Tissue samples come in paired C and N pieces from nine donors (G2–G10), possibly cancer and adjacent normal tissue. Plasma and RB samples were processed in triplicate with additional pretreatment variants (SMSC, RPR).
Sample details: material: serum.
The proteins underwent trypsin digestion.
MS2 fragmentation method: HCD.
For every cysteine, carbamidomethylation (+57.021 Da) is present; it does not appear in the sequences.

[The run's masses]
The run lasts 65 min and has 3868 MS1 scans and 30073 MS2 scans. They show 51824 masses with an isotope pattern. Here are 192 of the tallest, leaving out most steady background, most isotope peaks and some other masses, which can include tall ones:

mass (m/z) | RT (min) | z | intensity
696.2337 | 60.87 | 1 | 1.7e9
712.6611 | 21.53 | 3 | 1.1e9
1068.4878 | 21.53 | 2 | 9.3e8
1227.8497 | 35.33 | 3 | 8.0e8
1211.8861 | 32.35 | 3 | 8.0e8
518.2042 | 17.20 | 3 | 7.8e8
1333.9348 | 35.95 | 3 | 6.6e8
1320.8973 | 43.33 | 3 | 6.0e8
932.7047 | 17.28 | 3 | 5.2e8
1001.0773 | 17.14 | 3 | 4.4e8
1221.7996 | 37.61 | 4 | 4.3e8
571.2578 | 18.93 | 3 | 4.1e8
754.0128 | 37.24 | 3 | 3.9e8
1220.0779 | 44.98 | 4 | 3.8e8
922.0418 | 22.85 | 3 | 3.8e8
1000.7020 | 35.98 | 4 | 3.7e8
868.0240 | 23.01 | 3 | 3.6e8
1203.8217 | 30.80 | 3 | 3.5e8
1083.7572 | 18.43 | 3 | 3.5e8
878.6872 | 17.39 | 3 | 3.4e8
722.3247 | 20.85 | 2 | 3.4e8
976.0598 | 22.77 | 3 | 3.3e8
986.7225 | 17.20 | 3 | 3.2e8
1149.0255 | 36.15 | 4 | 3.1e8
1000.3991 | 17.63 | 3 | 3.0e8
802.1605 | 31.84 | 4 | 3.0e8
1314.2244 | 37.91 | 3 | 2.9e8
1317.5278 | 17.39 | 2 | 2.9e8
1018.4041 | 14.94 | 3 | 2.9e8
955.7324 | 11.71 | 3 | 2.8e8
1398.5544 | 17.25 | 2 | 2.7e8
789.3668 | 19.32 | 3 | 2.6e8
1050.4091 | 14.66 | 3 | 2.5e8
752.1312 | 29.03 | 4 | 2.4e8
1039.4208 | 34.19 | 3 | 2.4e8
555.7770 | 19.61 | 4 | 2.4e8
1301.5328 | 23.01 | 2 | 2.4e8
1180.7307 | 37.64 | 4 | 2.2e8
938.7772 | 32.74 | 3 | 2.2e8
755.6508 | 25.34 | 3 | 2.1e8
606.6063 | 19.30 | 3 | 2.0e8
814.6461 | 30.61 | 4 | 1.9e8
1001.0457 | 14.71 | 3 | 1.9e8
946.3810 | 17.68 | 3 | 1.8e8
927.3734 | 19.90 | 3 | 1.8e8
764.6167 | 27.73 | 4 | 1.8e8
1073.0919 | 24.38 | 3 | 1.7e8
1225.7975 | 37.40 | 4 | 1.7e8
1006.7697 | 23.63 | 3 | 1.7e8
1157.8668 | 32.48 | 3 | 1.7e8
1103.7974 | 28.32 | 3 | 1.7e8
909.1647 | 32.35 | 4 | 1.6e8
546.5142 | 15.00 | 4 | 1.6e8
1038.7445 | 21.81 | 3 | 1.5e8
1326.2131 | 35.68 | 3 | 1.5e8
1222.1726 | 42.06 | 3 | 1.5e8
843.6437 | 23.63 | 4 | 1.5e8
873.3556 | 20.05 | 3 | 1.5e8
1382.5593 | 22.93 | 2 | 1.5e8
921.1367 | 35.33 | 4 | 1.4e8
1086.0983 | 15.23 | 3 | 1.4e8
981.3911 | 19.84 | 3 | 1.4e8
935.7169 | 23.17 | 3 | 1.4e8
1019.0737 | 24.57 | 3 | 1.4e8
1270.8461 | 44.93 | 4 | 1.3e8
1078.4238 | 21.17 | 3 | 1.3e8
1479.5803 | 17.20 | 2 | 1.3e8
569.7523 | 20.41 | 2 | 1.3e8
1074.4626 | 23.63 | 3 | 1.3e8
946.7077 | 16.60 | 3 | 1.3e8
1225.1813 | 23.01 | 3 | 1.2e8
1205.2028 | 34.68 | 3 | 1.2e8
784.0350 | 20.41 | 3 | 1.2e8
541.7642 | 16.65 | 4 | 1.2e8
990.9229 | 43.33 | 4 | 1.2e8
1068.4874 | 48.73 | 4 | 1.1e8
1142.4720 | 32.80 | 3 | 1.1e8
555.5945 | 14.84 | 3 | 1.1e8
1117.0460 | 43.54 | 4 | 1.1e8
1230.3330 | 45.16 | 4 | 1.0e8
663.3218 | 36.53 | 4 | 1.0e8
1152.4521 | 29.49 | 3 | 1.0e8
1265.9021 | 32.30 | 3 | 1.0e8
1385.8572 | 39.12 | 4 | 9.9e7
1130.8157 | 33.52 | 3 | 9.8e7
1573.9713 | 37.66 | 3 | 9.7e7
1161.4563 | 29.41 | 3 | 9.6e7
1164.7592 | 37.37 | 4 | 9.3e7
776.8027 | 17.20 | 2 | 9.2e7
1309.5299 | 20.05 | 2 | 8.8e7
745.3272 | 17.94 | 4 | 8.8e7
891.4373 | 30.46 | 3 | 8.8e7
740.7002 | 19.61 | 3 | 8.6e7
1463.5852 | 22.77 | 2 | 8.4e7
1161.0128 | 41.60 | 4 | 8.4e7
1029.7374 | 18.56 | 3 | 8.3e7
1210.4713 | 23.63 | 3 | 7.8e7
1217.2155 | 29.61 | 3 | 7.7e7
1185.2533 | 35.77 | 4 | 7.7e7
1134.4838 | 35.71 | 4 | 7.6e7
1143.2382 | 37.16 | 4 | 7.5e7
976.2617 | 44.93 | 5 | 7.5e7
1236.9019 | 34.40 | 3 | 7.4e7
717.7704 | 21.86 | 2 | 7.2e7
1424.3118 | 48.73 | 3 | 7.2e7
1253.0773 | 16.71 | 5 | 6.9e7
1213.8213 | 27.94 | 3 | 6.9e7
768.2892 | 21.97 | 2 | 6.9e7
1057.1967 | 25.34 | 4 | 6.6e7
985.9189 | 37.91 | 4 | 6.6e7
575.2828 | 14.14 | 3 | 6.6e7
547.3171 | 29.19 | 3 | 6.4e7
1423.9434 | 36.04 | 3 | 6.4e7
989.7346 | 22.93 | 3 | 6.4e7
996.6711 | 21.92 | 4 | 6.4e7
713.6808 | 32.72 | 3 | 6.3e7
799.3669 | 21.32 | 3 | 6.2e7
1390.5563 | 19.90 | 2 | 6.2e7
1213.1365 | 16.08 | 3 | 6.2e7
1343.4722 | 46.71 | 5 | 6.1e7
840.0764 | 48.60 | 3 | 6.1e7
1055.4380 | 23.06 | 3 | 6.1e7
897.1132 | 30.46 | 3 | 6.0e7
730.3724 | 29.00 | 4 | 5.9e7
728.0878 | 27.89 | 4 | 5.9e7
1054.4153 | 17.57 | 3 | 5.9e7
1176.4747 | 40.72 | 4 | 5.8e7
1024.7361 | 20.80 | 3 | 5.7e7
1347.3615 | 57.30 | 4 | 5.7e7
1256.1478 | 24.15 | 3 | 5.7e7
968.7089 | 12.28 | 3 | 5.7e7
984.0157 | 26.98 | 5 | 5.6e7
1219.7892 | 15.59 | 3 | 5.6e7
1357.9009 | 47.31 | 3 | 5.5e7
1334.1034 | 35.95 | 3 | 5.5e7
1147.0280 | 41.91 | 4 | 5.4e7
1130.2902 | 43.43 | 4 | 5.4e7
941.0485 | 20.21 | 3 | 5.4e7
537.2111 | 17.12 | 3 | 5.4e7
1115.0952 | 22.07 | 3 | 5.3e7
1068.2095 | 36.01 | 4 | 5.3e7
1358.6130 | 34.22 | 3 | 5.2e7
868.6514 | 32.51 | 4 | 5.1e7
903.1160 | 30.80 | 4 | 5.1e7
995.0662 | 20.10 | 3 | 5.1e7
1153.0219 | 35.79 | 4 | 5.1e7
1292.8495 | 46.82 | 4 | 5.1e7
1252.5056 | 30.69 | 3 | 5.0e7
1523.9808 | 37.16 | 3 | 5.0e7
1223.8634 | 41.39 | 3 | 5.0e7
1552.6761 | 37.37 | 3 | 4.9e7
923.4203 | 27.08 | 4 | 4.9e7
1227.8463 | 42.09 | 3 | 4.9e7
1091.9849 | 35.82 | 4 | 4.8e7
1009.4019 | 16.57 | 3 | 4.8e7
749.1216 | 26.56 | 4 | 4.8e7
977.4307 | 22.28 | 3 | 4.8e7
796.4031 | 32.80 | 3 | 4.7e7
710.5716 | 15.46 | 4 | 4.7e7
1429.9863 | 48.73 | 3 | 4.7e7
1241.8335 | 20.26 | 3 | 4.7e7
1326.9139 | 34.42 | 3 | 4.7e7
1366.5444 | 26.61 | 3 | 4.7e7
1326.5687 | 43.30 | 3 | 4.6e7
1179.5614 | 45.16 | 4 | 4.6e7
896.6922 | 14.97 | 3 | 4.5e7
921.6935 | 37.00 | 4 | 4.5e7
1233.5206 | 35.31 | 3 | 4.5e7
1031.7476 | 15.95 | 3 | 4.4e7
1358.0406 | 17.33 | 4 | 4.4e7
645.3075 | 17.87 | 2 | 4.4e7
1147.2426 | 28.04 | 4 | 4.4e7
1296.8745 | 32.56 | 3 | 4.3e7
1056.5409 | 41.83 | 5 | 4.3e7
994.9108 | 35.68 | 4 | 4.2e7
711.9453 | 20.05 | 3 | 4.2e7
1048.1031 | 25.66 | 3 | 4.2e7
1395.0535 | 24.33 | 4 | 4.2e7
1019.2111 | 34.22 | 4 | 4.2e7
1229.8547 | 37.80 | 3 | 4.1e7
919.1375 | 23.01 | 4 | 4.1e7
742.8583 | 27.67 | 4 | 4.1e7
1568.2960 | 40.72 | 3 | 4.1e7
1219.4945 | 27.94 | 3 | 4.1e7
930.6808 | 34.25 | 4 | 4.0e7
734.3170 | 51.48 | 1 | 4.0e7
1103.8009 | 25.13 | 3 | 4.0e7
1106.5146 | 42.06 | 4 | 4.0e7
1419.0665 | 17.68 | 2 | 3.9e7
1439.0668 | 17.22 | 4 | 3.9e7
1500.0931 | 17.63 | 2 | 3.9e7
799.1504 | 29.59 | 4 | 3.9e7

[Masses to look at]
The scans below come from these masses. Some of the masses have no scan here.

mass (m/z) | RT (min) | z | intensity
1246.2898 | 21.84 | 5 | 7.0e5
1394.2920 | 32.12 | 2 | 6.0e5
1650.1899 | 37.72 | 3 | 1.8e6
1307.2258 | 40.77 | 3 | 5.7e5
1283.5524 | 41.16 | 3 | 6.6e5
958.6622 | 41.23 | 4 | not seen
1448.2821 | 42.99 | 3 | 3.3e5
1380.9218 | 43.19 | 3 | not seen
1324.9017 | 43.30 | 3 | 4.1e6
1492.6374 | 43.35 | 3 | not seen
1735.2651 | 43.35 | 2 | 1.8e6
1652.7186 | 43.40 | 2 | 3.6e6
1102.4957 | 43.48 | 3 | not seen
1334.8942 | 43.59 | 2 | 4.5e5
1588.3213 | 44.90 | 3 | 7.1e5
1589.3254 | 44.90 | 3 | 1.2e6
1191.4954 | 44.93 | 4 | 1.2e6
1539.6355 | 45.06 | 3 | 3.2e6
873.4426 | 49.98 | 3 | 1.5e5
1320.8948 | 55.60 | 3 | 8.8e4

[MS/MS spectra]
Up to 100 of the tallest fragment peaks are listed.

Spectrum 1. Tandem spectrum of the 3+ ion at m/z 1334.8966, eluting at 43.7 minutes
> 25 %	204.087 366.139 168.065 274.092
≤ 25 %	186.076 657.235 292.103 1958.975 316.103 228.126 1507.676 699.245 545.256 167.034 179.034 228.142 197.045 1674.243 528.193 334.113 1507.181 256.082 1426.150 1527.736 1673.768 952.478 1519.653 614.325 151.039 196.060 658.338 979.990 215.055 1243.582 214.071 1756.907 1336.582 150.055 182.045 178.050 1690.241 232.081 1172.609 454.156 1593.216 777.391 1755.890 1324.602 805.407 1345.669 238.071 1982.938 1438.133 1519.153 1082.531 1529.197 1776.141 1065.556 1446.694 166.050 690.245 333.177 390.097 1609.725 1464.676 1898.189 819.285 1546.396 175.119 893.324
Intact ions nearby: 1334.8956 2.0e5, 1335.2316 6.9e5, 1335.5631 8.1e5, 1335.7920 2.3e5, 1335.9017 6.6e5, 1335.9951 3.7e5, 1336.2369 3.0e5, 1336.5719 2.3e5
Ions assigned: 168.065 (HexNAc-2H2O); 186.076 (HexNAc-H2O); 204.087 (HexNAc); 274.092 (NeuAc-H2O); 292.103 (NeuAc); 333.177 (y3); 366.139 (HexHexNAc); 528.193 (Hex2HexNAc); 545.256 (y5); 657.235 (HexHexNAcNeuAc); 658.338 (y6); 805.407 (y7); 952.478 (y8); 979.990 (Y1^2); 1065.556 (y9); 1243.582 (Y4^2); 1324.602 (Y5^2); 1755.890 (Y0); 1756.907 (Y0 iso1); 1958.975 (Y1)
Proposed peptides:
* YLGN[Glycan:HexNAc5Hex4NeuAc2]ATAIFFLPDEGK as its M+1 isotope, 90%

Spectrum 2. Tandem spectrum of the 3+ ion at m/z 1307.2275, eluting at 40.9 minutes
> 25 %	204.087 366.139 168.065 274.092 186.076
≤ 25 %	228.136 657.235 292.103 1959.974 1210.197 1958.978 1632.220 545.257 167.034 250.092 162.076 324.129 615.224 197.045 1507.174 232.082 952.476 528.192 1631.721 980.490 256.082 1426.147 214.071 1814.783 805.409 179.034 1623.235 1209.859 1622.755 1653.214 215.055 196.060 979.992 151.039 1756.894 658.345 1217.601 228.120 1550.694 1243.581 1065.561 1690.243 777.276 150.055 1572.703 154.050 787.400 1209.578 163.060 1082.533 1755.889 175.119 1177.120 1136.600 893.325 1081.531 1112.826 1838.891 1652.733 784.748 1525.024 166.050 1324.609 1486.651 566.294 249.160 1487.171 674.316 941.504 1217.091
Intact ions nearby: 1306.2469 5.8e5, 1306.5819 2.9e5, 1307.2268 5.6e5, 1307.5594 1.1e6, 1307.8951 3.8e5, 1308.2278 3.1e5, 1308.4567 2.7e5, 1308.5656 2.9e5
Ions assigned: 168.065 (HexNAc-2H2O); 186.076 (HexNAc-H2O); 204.087 (HexNAc); 249.160 (a2); 274.092 (NeuAc-H2O); 292.103 (NeuAc); 366.139 (HexHexNAc); 528.192 (Hex2HexNAc); 545.257 (y5); 657.235 (HexHexNAcNeuAc); 658.345 (y6); 674.316 (b7-NH3); 787.400 (b8-NH3); 805.409 (y7); 952.476 (y8); 979.992 (Y1^2); 980.490 (Y1^2 iso1); 1065.561 (y9); 1081.531 (b10-NH3); 1082.533 (b10-NH3 iso1); 1136.600 (y10); 1243.581 (Y4^2); 1324.609 (Y5^2); 1755.889 (Y0); 1756.894 (Y0 iso1); 1958.978 (Y1); 1959.974 (Y1 iso1)
Proposed peptides:
* YLGN[Glycan:HexNAc3Hex6NeuAc2]ATAIFFLPDEGK, 90%

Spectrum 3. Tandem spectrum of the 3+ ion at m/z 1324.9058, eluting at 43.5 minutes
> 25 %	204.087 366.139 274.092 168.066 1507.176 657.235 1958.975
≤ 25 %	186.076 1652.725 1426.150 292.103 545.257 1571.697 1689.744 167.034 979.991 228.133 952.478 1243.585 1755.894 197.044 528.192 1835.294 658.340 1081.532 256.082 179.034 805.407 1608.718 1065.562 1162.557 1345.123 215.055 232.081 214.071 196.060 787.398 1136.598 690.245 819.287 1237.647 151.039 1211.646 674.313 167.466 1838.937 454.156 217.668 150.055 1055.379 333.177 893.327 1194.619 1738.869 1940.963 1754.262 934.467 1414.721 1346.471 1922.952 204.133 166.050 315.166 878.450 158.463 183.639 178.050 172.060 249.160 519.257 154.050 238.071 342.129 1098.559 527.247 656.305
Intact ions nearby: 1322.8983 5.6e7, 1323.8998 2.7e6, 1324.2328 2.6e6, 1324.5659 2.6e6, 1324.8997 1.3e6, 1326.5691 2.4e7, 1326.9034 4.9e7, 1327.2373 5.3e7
Ions assigned: 168.066 (HexNAc-2H2O); 186.076 (HexNAc-H2O); 204.087 (HexNAc); 204.133 (y2); 249.160 (a2); 315.166 (y3-H2O); 333.177 (y3); 342.129 (internal PDE); 366.139 (HexHexNAc); 519.257 (b5); 527.247 (y5-H2O); 528.192 (Hex2HexNAc); 545.257 (y5); 658.340 (y6); 674.313 (b7-NH3); 787.398 (b8-NH3); 805.407 (y7); 878.450 (Y0^2); 934.467 (b9-NH3); 952.478 (y8); 979.991 (Y1^2); 1065.562 (y9); 1081.532 (b10-NH3); 1098.559 (b10); 1136.598 (y10); 1162.557 (Y3^2); 1194.619 (b11-NH3); 1211.646 (b11); 1237.647 (y11); 1243.585 (Y4^2); 1755.894 (Y0); 1958.975 (Y1)
Proposed peptides:
* YLGNATAIFFLPDEGK plus an N-glycan near 2216 Da; its composition is open, taking the precursor as the M+1 isotope peak, 90%

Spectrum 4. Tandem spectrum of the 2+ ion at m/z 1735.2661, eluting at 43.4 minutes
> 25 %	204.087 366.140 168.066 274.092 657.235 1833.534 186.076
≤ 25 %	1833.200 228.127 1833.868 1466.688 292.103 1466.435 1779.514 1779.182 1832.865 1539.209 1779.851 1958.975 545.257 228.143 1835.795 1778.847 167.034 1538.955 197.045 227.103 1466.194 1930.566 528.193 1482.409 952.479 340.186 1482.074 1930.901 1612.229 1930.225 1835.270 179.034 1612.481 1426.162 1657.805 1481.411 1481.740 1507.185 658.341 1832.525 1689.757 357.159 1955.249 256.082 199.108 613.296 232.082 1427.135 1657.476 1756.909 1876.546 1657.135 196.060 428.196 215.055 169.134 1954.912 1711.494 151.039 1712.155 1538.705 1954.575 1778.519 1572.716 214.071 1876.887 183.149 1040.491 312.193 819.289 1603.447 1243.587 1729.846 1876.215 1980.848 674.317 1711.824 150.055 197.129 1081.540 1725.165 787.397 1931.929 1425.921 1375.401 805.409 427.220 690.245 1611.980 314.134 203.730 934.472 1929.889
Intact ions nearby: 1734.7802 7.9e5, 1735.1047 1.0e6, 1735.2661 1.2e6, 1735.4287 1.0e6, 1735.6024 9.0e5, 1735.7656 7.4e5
Ions assigned: 168.066 (HexNAc-2H2O); 186.076 (HexNAc-H2O); 204.087 (HexNAc); 366.140 (HexHexNAc); 528.193 (Hex2HexNAc); 545.257 (y5); 658.341 (y6); 674.317 (b7-NH3); 787.397 (b8-NH3); 805.409 (y7); 934.472 (b9-NH3); 952.479 (y8); 1081.540 (b10-NH3); 1243.587 (Y4^2); 1958.975 (Y1)
Proposed peptides:
* YLGNATAIFFLPDEGK plus an N-glycan near 1712 Da; its composition is open, taking the precursor as the M+2 isotope peak, 90%

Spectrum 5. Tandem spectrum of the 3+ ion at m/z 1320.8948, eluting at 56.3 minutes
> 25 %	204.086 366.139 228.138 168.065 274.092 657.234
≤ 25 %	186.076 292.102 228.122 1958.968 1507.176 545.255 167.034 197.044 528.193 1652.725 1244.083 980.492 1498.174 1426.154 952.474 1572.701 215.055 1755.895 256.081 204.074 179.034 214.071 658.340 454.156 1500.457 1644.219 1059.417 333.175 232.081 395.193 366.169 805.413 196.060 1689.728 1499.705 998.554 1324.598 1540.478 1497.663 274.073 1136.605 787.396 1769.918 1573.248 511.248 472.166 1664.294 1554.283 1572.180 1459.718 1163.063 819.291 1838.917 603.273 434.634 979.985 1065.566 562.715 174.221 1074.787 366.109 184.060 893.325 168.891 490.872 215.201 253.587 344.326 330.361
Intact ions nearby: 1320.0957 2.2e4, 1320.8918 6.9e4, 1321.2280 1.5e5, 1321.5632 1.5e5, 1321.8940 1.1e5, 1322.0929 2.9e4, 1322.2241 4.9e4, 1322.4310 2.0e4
Ions assigned: 168.065 (HexNAc-2H2O); 186.076 (HexNAc-H2O); 204.086 (HexNAc); 274.092 (NeuAc-H2O); 292.102 (NeuAc); 333.175 (y3); 366.139 (HexHexNAc); 528.193 (Hex2HexNAc); 545.255 (y5); 603.273 (b6-NH3); 657.234 (HexHexNAcNeuAc); 658.340 (y6); 787.396 (b8-NH3); 805.413 (y7); 952.474 (y8); 979.985 (Y1^2); 1065.566 (y9); 1136.605 (y10); 1324.598 (Y5^2); 1755.895 (Y0); 1958.968 (Y1)
Proposed peptides:
* YLGN[Glycan:HexNAc4Hex5NeuAc2]ATAIFFLPDEGK, 90%

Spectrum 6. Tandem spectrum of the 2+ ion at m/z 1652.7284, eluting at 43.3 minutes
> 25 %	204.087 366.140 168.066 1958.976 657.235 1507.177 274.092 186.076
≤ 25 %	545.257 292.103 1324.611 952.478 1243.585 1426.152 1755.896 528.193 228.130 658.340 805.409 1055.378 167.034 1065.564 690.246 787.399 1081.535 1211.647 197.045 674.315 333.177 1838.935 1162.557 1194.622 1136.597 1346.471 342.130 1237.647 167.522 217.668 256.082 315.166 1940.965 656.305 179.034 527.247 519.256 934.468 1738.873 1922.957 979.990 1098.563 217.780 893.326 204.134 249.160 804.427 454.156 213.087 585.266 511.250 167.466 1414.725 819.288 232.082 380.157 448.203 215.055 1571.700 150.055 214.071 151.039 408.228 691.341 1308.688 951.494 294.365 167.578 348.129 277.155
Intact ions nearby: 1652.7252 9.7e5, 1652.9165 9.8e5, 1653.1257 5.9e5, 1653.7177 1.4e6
Ions assigned: 168.066 (HexNAc-2H2O); 186.076 (HexNAc-H2O); 204.087 (HexNAc); 204.134 (y2); 213.087 (internal PD); 249.160 (a2); 274.092 (NeuAc-H2O); 277.155 (b2); 292.103 (NeuAc); 315.166 (y3-H2O); 333.177 (y3); 342.130 (internal PDE); 366.140 (HexHexNAc); 408.228 (internal IFF); 448.203 (y4); 519.256 (b5); 527.247 (y5-H2O); 528.193 (Hex2HexNAc); 545.257 (y5); 657.235 (HexHexNAcNeuAc); 658.340 (y6); 674.315 (b7-NH3); 691.341 (b7); 787.399 (b8-NH3); 804.427 (b8); 805.409 (y7); 934.468 (b9-NH3); 951.494 (b9); 952.478 (y8); 979.990 (Y1^2); 1065.564 (y9); 1081.535 (b10-NH3); 1098.563 (b10); 1136.597 (y10); 1162.557 (Y3^2); 1194.622 (b11-NH3); 1211.647 (b11); 1237.647 (y11); 1243.585 (Y4^2); 1308.688 (b12); 1324.611 (Y5^2); 1755.896 (Y0); 1958.976 (Y1)
Proposed peptides:
* YLGN[Glycan:HexNAc3Hex4NeuAc1]ATAIFFLPDEGK, 90%

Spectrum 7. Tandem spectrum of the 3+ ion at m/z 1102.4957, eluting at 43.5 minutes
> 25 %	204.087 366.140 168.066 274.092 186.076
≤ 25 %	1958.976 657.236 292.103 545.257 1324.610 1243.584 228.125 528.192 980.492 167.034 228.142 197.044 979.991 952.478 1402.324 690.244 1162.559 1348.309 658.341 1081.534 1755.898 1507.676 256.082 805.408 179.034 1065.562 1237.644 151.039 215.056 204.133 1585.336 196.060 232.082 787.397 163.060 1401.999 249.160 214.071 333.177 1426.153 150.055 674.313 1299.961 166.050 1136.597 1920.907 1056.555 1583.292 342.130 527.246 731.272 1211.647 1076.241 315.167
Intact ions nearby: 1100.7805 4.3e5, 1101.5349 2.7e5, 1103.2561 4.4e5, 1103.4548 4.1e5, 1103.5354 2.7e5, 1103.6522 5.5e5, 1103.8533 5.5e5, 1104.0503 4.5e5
Ions assigned: 168.066 (HexNAc-2H2O); 186.076 (HexNAc-H2O); 204.087 (HexNAc); 204.133 (y2); 249.160 (a2); 315.167 (y3-H2O); 333.177 (y3); 342.130 (internal PDE); 366.140 (HexHexNAc); 527.246 (y5-H2O); 528.192 (Hex2HexNAc); 545.257 (y5); 658.341 (y6); 674.313 (b7-NH3); 787.397 (b8-NH3); 805.408 (y7); 952.478 (y8); 979.991 (Y1^2); 980.492 (Y1^2 iso1); 1065.562 (y9); 1081.534 (b10-NH3); 1136.597 (y10); 1162.559 (Y3^2); 1211.647 (b11); 1237.644 (y11); 1243.584 (Y4^2); 1324.610 (Y5^2); 1755.898 (Y0); 1958.976 (Y1)
Proposed peptides:
* YLGNATAIFFLPDEGK, glycosylated (about 1550 Da of glycan, composition uncertain), 90%

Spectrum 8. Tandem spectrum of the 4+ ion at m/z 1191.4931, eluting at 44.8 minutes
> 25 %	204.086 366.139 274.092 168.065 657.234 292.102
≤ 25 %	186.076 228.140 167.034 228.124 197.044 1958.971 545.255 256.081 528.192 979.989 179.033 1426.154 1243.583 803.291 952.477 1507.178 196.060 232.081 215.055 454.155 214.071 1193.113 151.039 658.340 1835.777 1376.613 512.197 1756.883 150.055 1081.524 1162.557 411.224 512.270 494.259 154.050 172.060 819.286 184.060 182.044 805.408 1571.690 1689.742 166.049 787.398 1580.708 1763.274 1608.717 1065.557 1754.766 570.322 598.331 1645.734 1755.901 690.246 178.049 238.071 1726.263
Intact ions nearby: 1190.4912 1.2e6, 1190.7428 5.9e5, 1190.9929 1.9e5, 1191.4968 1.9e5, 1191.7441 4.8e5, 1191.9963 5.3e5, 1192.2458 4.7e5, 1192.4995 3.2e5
Ions assigned: 168.065 (HexNAc-2H2O); 186.076 (HexNAc-H2O); 204.086 (HexNAc); 274.092 (NeuAc-H2O); 292.102 (NeuAc); 366.139 (HexHexNAc); 512.197 (HexHexNAcFuc); 528.192 (Hex2HexNAc); 545.255 (y5); 657.234 (HexHexNAcNeuAc); 658.340 (y6); 787.398 (b8-NH3); 805.408 (y7); 952.477 (y8); 979.989 (Y1^2); 1065.557 (y9); 1081.524 (b10-NH3); 1162.557 (Y3^2); 1243.583 (Y4^2); 1755.901 (Y0); 1958.971 (Y1)
Proposed peptides:
* YLGN[Glycan:HexNAc5Hex6Fuc1NeuAc3]ATAIFFLPDEGK, 90%

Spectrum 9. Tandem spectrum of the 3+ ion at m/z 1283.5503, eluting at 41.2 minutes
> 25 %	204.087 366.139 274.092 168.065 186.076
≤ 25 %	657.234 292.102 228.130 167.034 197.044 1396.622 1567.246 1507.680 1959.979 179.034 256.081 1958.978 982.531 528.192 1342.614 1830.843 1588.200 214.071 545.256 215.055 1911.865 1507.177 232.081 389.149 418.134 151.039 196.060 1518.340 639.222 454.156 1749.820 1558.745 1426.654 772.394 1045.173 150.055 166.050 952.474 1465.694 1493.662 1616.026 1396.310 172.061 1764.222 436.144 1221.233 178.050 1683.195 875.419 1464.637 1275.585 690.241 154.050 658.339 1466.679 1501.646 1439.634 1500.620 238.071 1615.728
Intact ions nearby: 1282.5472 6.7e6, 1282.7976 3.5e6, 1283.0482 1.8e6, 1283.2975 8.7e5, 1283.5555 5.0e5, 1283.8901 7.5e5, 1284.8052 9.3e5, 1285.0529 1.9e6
Ions assigned: no ion series assigned
Proposed peptides: no peptide assigned

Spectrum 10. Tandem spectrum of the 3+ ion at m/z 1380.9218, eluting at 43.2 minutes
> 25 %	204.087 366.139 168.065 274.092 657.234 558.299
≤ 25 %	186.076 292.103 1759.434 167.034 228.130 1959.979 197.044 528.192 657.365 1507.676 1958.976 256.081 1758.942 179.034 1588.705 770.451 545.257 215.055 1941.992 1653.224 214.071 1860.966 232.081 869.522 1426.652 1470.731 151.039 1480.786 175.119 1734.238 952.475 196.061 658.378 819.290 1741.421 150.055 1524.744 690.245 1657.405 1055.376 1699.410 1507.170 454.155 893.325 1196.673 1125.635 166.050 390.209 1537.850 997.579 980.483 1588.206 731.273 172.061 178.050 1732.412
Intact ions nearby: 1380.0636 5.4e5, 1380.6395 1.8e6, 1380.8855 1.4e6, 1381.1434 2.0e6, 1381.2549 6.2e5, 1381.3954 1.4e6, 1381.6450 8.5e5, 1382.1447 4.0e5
Ions assigned: no ion series assigned
Proposed peptides: unknown

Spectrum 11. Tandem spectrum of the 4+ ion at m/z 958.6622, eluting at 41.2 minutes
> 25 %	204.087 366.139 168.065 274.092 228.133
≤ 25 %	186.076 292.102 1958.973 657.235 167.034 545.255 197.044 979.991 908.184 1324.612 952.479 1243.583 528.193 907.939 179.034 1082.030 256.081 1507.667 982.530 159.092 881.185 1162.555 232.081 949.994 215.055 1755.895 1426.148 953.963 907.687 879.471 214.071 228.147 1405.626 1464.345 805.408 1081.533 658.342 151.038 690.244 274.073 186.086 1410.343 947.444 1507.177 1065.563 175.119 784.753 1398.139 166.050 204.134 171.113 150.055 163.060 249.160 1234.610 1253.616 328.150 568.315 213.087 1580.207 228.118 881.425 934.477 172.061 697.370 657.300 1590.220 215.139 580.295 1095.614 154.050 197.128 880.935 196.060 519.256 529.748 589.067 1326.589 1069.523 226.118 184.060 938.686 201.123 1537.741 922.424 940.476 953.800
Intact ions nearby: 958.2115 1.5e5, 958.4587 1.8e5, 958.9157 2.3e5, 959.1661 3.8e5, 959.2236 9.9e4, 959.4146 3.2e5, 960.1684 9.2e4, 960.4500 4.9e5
Ions assigned: 168.065 (HexNAc-2H2O); 171.113 (internal LG); 186.076 (HexNAc-H2O); 186.086 (internal NA); 204.087 (HexNAc); 204.134 (y2); 213.087 (internal PD); 249.160 (a2); 274.092 (NeuAc-H2O); 292.102 (NeuAc); 366.139 (HexHexNAc); 519.256 (b5); 528.193 (Hex2HexNAc); 545.255 (y5); 657.235 (HexHexNAcNeuAc); 658.342 (y6); 805.408 (y7); 934.477 (b9-NH3); 952.479 (y8); 979.991 (Y1^2); 1065.563 (y9); 1081.533 (b10-NH3); 1162.555 (Y3^2); 1243.583 (Y4^2); 1324.612 (Y5^2); 1755.895 (Y0); 1958.973 (Y1)
Proposed peptides:
* YLGN[Glycan:HexNAc4Hex6NeuAc1]ATAIFFLPDEGK, 90%

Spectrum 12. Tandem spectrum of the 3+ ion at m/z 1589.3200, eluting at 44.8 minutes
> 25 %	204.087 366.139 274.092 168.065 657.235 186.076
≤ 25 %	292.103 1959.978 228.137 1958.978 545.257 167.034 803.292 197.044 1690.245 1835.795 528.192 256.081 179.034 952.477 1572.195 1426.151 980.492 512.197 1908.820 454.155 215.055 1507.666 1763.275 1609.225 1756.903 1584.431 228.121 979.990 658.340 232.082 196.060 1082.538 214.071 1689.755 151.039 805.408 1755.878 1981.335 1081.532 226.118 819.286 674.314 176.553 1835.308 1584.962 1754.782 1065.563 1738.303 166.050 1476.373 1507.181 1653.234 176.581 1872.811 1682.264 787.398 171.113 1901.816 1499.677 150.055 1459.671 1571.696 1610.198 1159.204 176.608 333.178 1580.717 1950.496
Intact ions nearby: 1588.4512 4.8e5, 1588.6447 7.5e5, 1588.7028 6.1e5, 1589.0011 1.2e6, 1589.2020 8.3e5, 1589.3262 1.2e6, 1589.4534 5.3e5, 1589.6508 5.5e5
Ions assigned: no ion series assigned
Proposed peptides: no peptide assigned

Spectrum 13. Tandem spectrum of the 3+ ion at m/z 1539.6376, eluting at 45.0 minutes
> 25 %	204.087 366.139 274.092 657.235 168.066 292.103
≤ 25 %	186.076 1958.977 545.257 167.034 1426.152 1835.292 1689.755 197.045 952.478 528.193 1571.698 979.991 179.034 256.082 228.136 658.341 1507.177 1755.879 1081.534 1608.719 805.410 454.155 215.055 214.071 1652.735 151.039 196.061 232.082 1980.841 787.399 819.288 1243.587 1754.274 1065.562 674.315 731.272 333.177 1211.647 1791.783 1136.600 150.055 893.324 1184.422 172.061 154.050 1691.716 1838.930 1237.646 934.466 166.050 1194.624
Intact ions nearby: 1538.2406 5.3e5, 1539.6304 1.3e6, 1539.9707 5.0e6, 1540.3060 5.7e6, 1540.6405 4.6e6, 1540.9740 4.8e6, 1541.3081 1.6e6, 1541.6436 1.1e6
Ions assigned: 168.066 (HexNAc-2H2O); 186.076 (HexNAc-H2O); 204.087 (HexNAc); 274.092 (NeuAc-H2O); 292.103 (NeuAc); 333.177 (y3); 366.139 (HexHexNAc); 528.193 (Hex2HexNAc); 545.257 (y5); 657.235 (HexHexNAcNeuAc); 658.341 (y6); 674.315 (b7-NH3); 787.399 (b8-NH3); 805.410 (y7); 934.466 (b9-NH3); 952.478 (y8); 979.991 (Y1^2); 1065.562 (y9); 1081.534 (b10-NH3); 1136.600 (y10); 1194.624 (b11-NH3); 1211.647 (b11); 1237.646 (y11); 1243.587 (Y4^2); 1958.977 (Y1)
Proposed peptides:
* YLGN[Glycan:HexNAc5Hex6NeuAc3]ATAIFFLPDEGK, 90%

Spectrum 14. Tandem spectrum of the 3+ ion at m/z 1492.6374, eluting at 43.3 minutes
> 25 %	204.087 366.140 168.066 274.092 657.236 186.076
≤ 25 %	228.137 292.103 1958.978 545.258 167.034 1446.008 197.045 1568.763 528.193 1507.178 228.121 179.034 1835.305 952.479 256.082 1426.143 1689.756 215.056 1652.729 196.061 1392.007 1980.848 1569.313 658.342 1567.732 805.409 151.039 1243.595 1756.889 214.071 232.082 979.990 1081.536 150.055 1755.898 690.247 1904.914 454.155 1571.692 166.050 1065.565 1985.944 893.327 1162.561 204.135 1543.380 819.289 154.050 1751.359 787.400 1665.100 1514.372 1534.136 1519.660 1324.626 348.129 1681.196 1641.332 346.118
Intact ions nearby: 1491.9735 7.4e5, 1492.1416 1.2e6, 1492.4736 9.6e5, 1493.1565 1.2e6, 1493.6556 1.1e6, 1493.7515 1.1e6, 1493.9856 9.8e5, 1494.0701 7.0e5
Ions assigned: 168.066 (HexNAc-2H2O); 186.076 (HexNAc-H2O); 204.087 (HexNAc); 204.135 (y2); 366.140 (HexHexNAc); 528.193 (Hex2HexNAc); 545.258 (y5); 658.342 (y6); 787.400 (b8-NH3); 805.409 (y7); 952.479 (y8); 979.990 (Y1^2); 1065.565 (y9); 1081.536 (b10-NH3); 1162.561 (Y3^2); 1243.595 (Y4^2); 1755.898 (Y0); 1756.889 (Y0 iso1); 1958.978 (Y1)
Proposed peptides:
* YLGNATAIFFLPDEGK carrying about 2718 Da of N-glycan of unsettled composition, taking the precursor as the M+2 isotope peak, 90%

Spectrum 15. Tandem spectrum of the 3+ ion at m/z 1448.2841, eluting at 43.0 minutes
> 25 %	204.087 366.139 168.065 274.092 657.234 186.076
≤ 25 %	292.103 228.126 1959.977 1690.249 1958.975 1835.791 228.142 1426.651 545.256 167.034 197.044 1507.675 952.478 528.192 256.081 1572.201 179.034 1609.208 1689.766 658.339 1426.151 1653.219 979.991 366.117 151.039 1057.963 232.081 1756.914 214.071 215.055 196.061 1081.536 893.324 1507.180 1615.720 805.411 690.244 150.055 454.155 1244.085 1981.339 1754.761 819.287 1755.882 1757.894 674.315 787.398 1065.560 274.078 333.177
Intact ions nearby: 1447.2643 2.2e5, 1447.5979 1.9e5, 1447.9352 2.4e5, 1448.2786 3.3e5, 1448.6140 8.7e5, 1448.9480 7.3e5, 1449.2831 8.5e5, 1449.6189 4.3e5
Ions assigned: 168.065 (HexNAc-2H2O); 186.076 (HexNAc-H2O); 204.087 (HexNAc); 274.092 (NeuAc-H2O); 292.103 (NeuAc); 333.177 (y3); 366.139 (HexHexNAc); 528.192 (Hex2HexNAc); 545.256 (y5); 657.234 (HexHexNAcNeuAc); 658.339 (y6); 674.315 (b7-NH3); 787.398 (b8-NH3); 805.411 (y7); 952.478 (y8); 979.991 (Y1^2); 1065.560 (y9); 1081.536 (b10-NH3); 1755.882 (Y0); 1958.975 (Y1); 1959.977 (Y1 iso1)
Proposed peptides:
* YLGNATAIFFLPDEGK with an N-glycan of about 2587 Da, composition not settled, 90%

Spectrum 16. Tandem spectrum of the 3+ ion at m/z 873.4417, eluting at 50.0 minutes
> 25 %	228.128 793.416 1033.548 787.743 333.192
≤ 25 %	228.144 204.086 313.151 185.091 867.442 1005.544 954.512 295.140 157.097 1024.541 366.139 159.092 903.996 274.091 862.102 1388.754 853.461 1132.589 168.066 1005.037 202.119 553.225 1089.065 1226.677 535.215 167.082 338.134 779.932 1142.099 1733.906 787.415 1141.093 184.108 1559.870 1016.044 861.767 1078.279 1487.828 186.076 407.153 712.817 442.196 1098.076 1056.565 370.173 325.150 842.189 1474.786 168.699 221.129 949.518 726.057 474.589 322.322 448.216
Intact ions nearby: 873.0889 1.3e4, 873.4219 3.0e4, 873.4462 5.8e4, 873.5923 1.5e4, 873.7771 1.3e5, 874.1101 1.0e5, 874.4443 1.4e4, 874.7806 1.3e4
Ions assigned: 159.092 (W immonium); 295.140 (internal PSQ-H2O); 313.151 (internal PSQ); 333.192 (y2); 338.134 (b3); 370.173 (internal PSQG); 407.153 (b4-H2O); 442.196 (internal EPSQ); 448.216 (y3); 535.215 (b5-H2O); 553.225 (b5); 779.932 (y14^2); 793.416 (y22^3); 853.461 (y15^2); 867.442 (precursor-H2O^3); 903.996 (y16^2); 954.512 (y17^2); 1005.037 (y18^2); 1005.544 (y18^2 iso1); 1024.541 (y19-H2O^2); 1033.548 (y19^2); 1089.065 (y20-NH3^2); 1132.589 (y21-NH3^2); 1141.093 (y21^2); 1388.754 (y12); 1487.828 (y13)
Proposed peptides:
* [Gln->pyro-Glu]-QEPSQGTTTFAVTSILRVAAEDWK, 90%

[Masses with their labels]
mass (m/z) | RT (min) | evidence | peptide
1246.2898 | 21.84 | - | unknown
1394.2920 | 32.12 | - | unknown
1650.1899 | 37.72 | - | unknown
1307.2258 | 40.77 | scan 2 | YLGN[Glycan:HexNAc3Hex6NeuAc2]ATAIFFLPDEGK
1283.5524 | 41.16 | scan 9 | unknown
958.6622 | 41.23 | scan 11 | YLGN[Glycan:HexNAc4Hex6NeuAc1]ATAIFFLPDEGK
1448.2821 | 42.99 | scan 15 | YLGNATAIFFLPDEGK plus an N-glycan near 2587 Da; its composition is open
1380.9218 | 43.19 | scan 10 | unknown
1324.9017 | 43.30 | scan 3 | YLGNATAIFFLPDEGK carrying about 2216 Da of N-glycan of unsettled composition, taking the precursor as the M+1 isotope peak
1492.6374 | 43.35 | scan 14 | YLGNATAIFFLPDEGK plus an N-glycan near 2718 Da; its composition is open, taking the precursor as the M+2 isotope peak
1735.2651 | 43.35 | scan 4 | YLGNATAIFFLPDEGK carrying about 1712 Da of N-glycan of unsettled composition, taking the precursor as the M+2 isotope peak
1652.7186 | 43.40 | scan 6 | YLGN[Glycan:HexNAc3Hex4NeuAc1]ATAIFFLPDEGK
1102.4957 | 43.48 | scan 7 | YLGNATAIFFLPDEGK, glycosylated (about 1550 Da of glycan, composition uncertain)
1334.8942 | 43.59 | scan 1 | YLGN[Glycan:HexNAc5Hex4NeuAc2]ATAIFFLPDEGK as its M+1 isotope
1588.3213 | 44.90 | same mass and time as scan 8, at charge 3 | YLGN[Glycan:HexNAc5Hex6Fuc1NeuAc3]ATAIFFLPDEGK
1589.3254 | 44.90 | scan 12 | unknown
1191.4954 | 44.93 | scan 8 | YLGN[Glycan:HexNAc5Hex6Fuc1NeuAc3]ATAIFFLPDEGK
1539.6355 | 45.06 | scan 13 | YLGN[Glycan:HexNAc5Hex6NeuAc3]ATAIFFLPDEGK
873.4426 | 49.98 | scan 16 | [Gln->pyro-Glu]-QEPSQGTTTFAVTSILRVAAEDWK
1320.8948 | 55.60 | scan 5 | YLGN[Glycan:HexNAc4Hex5NeuAc2]ATAIFFLPDEGK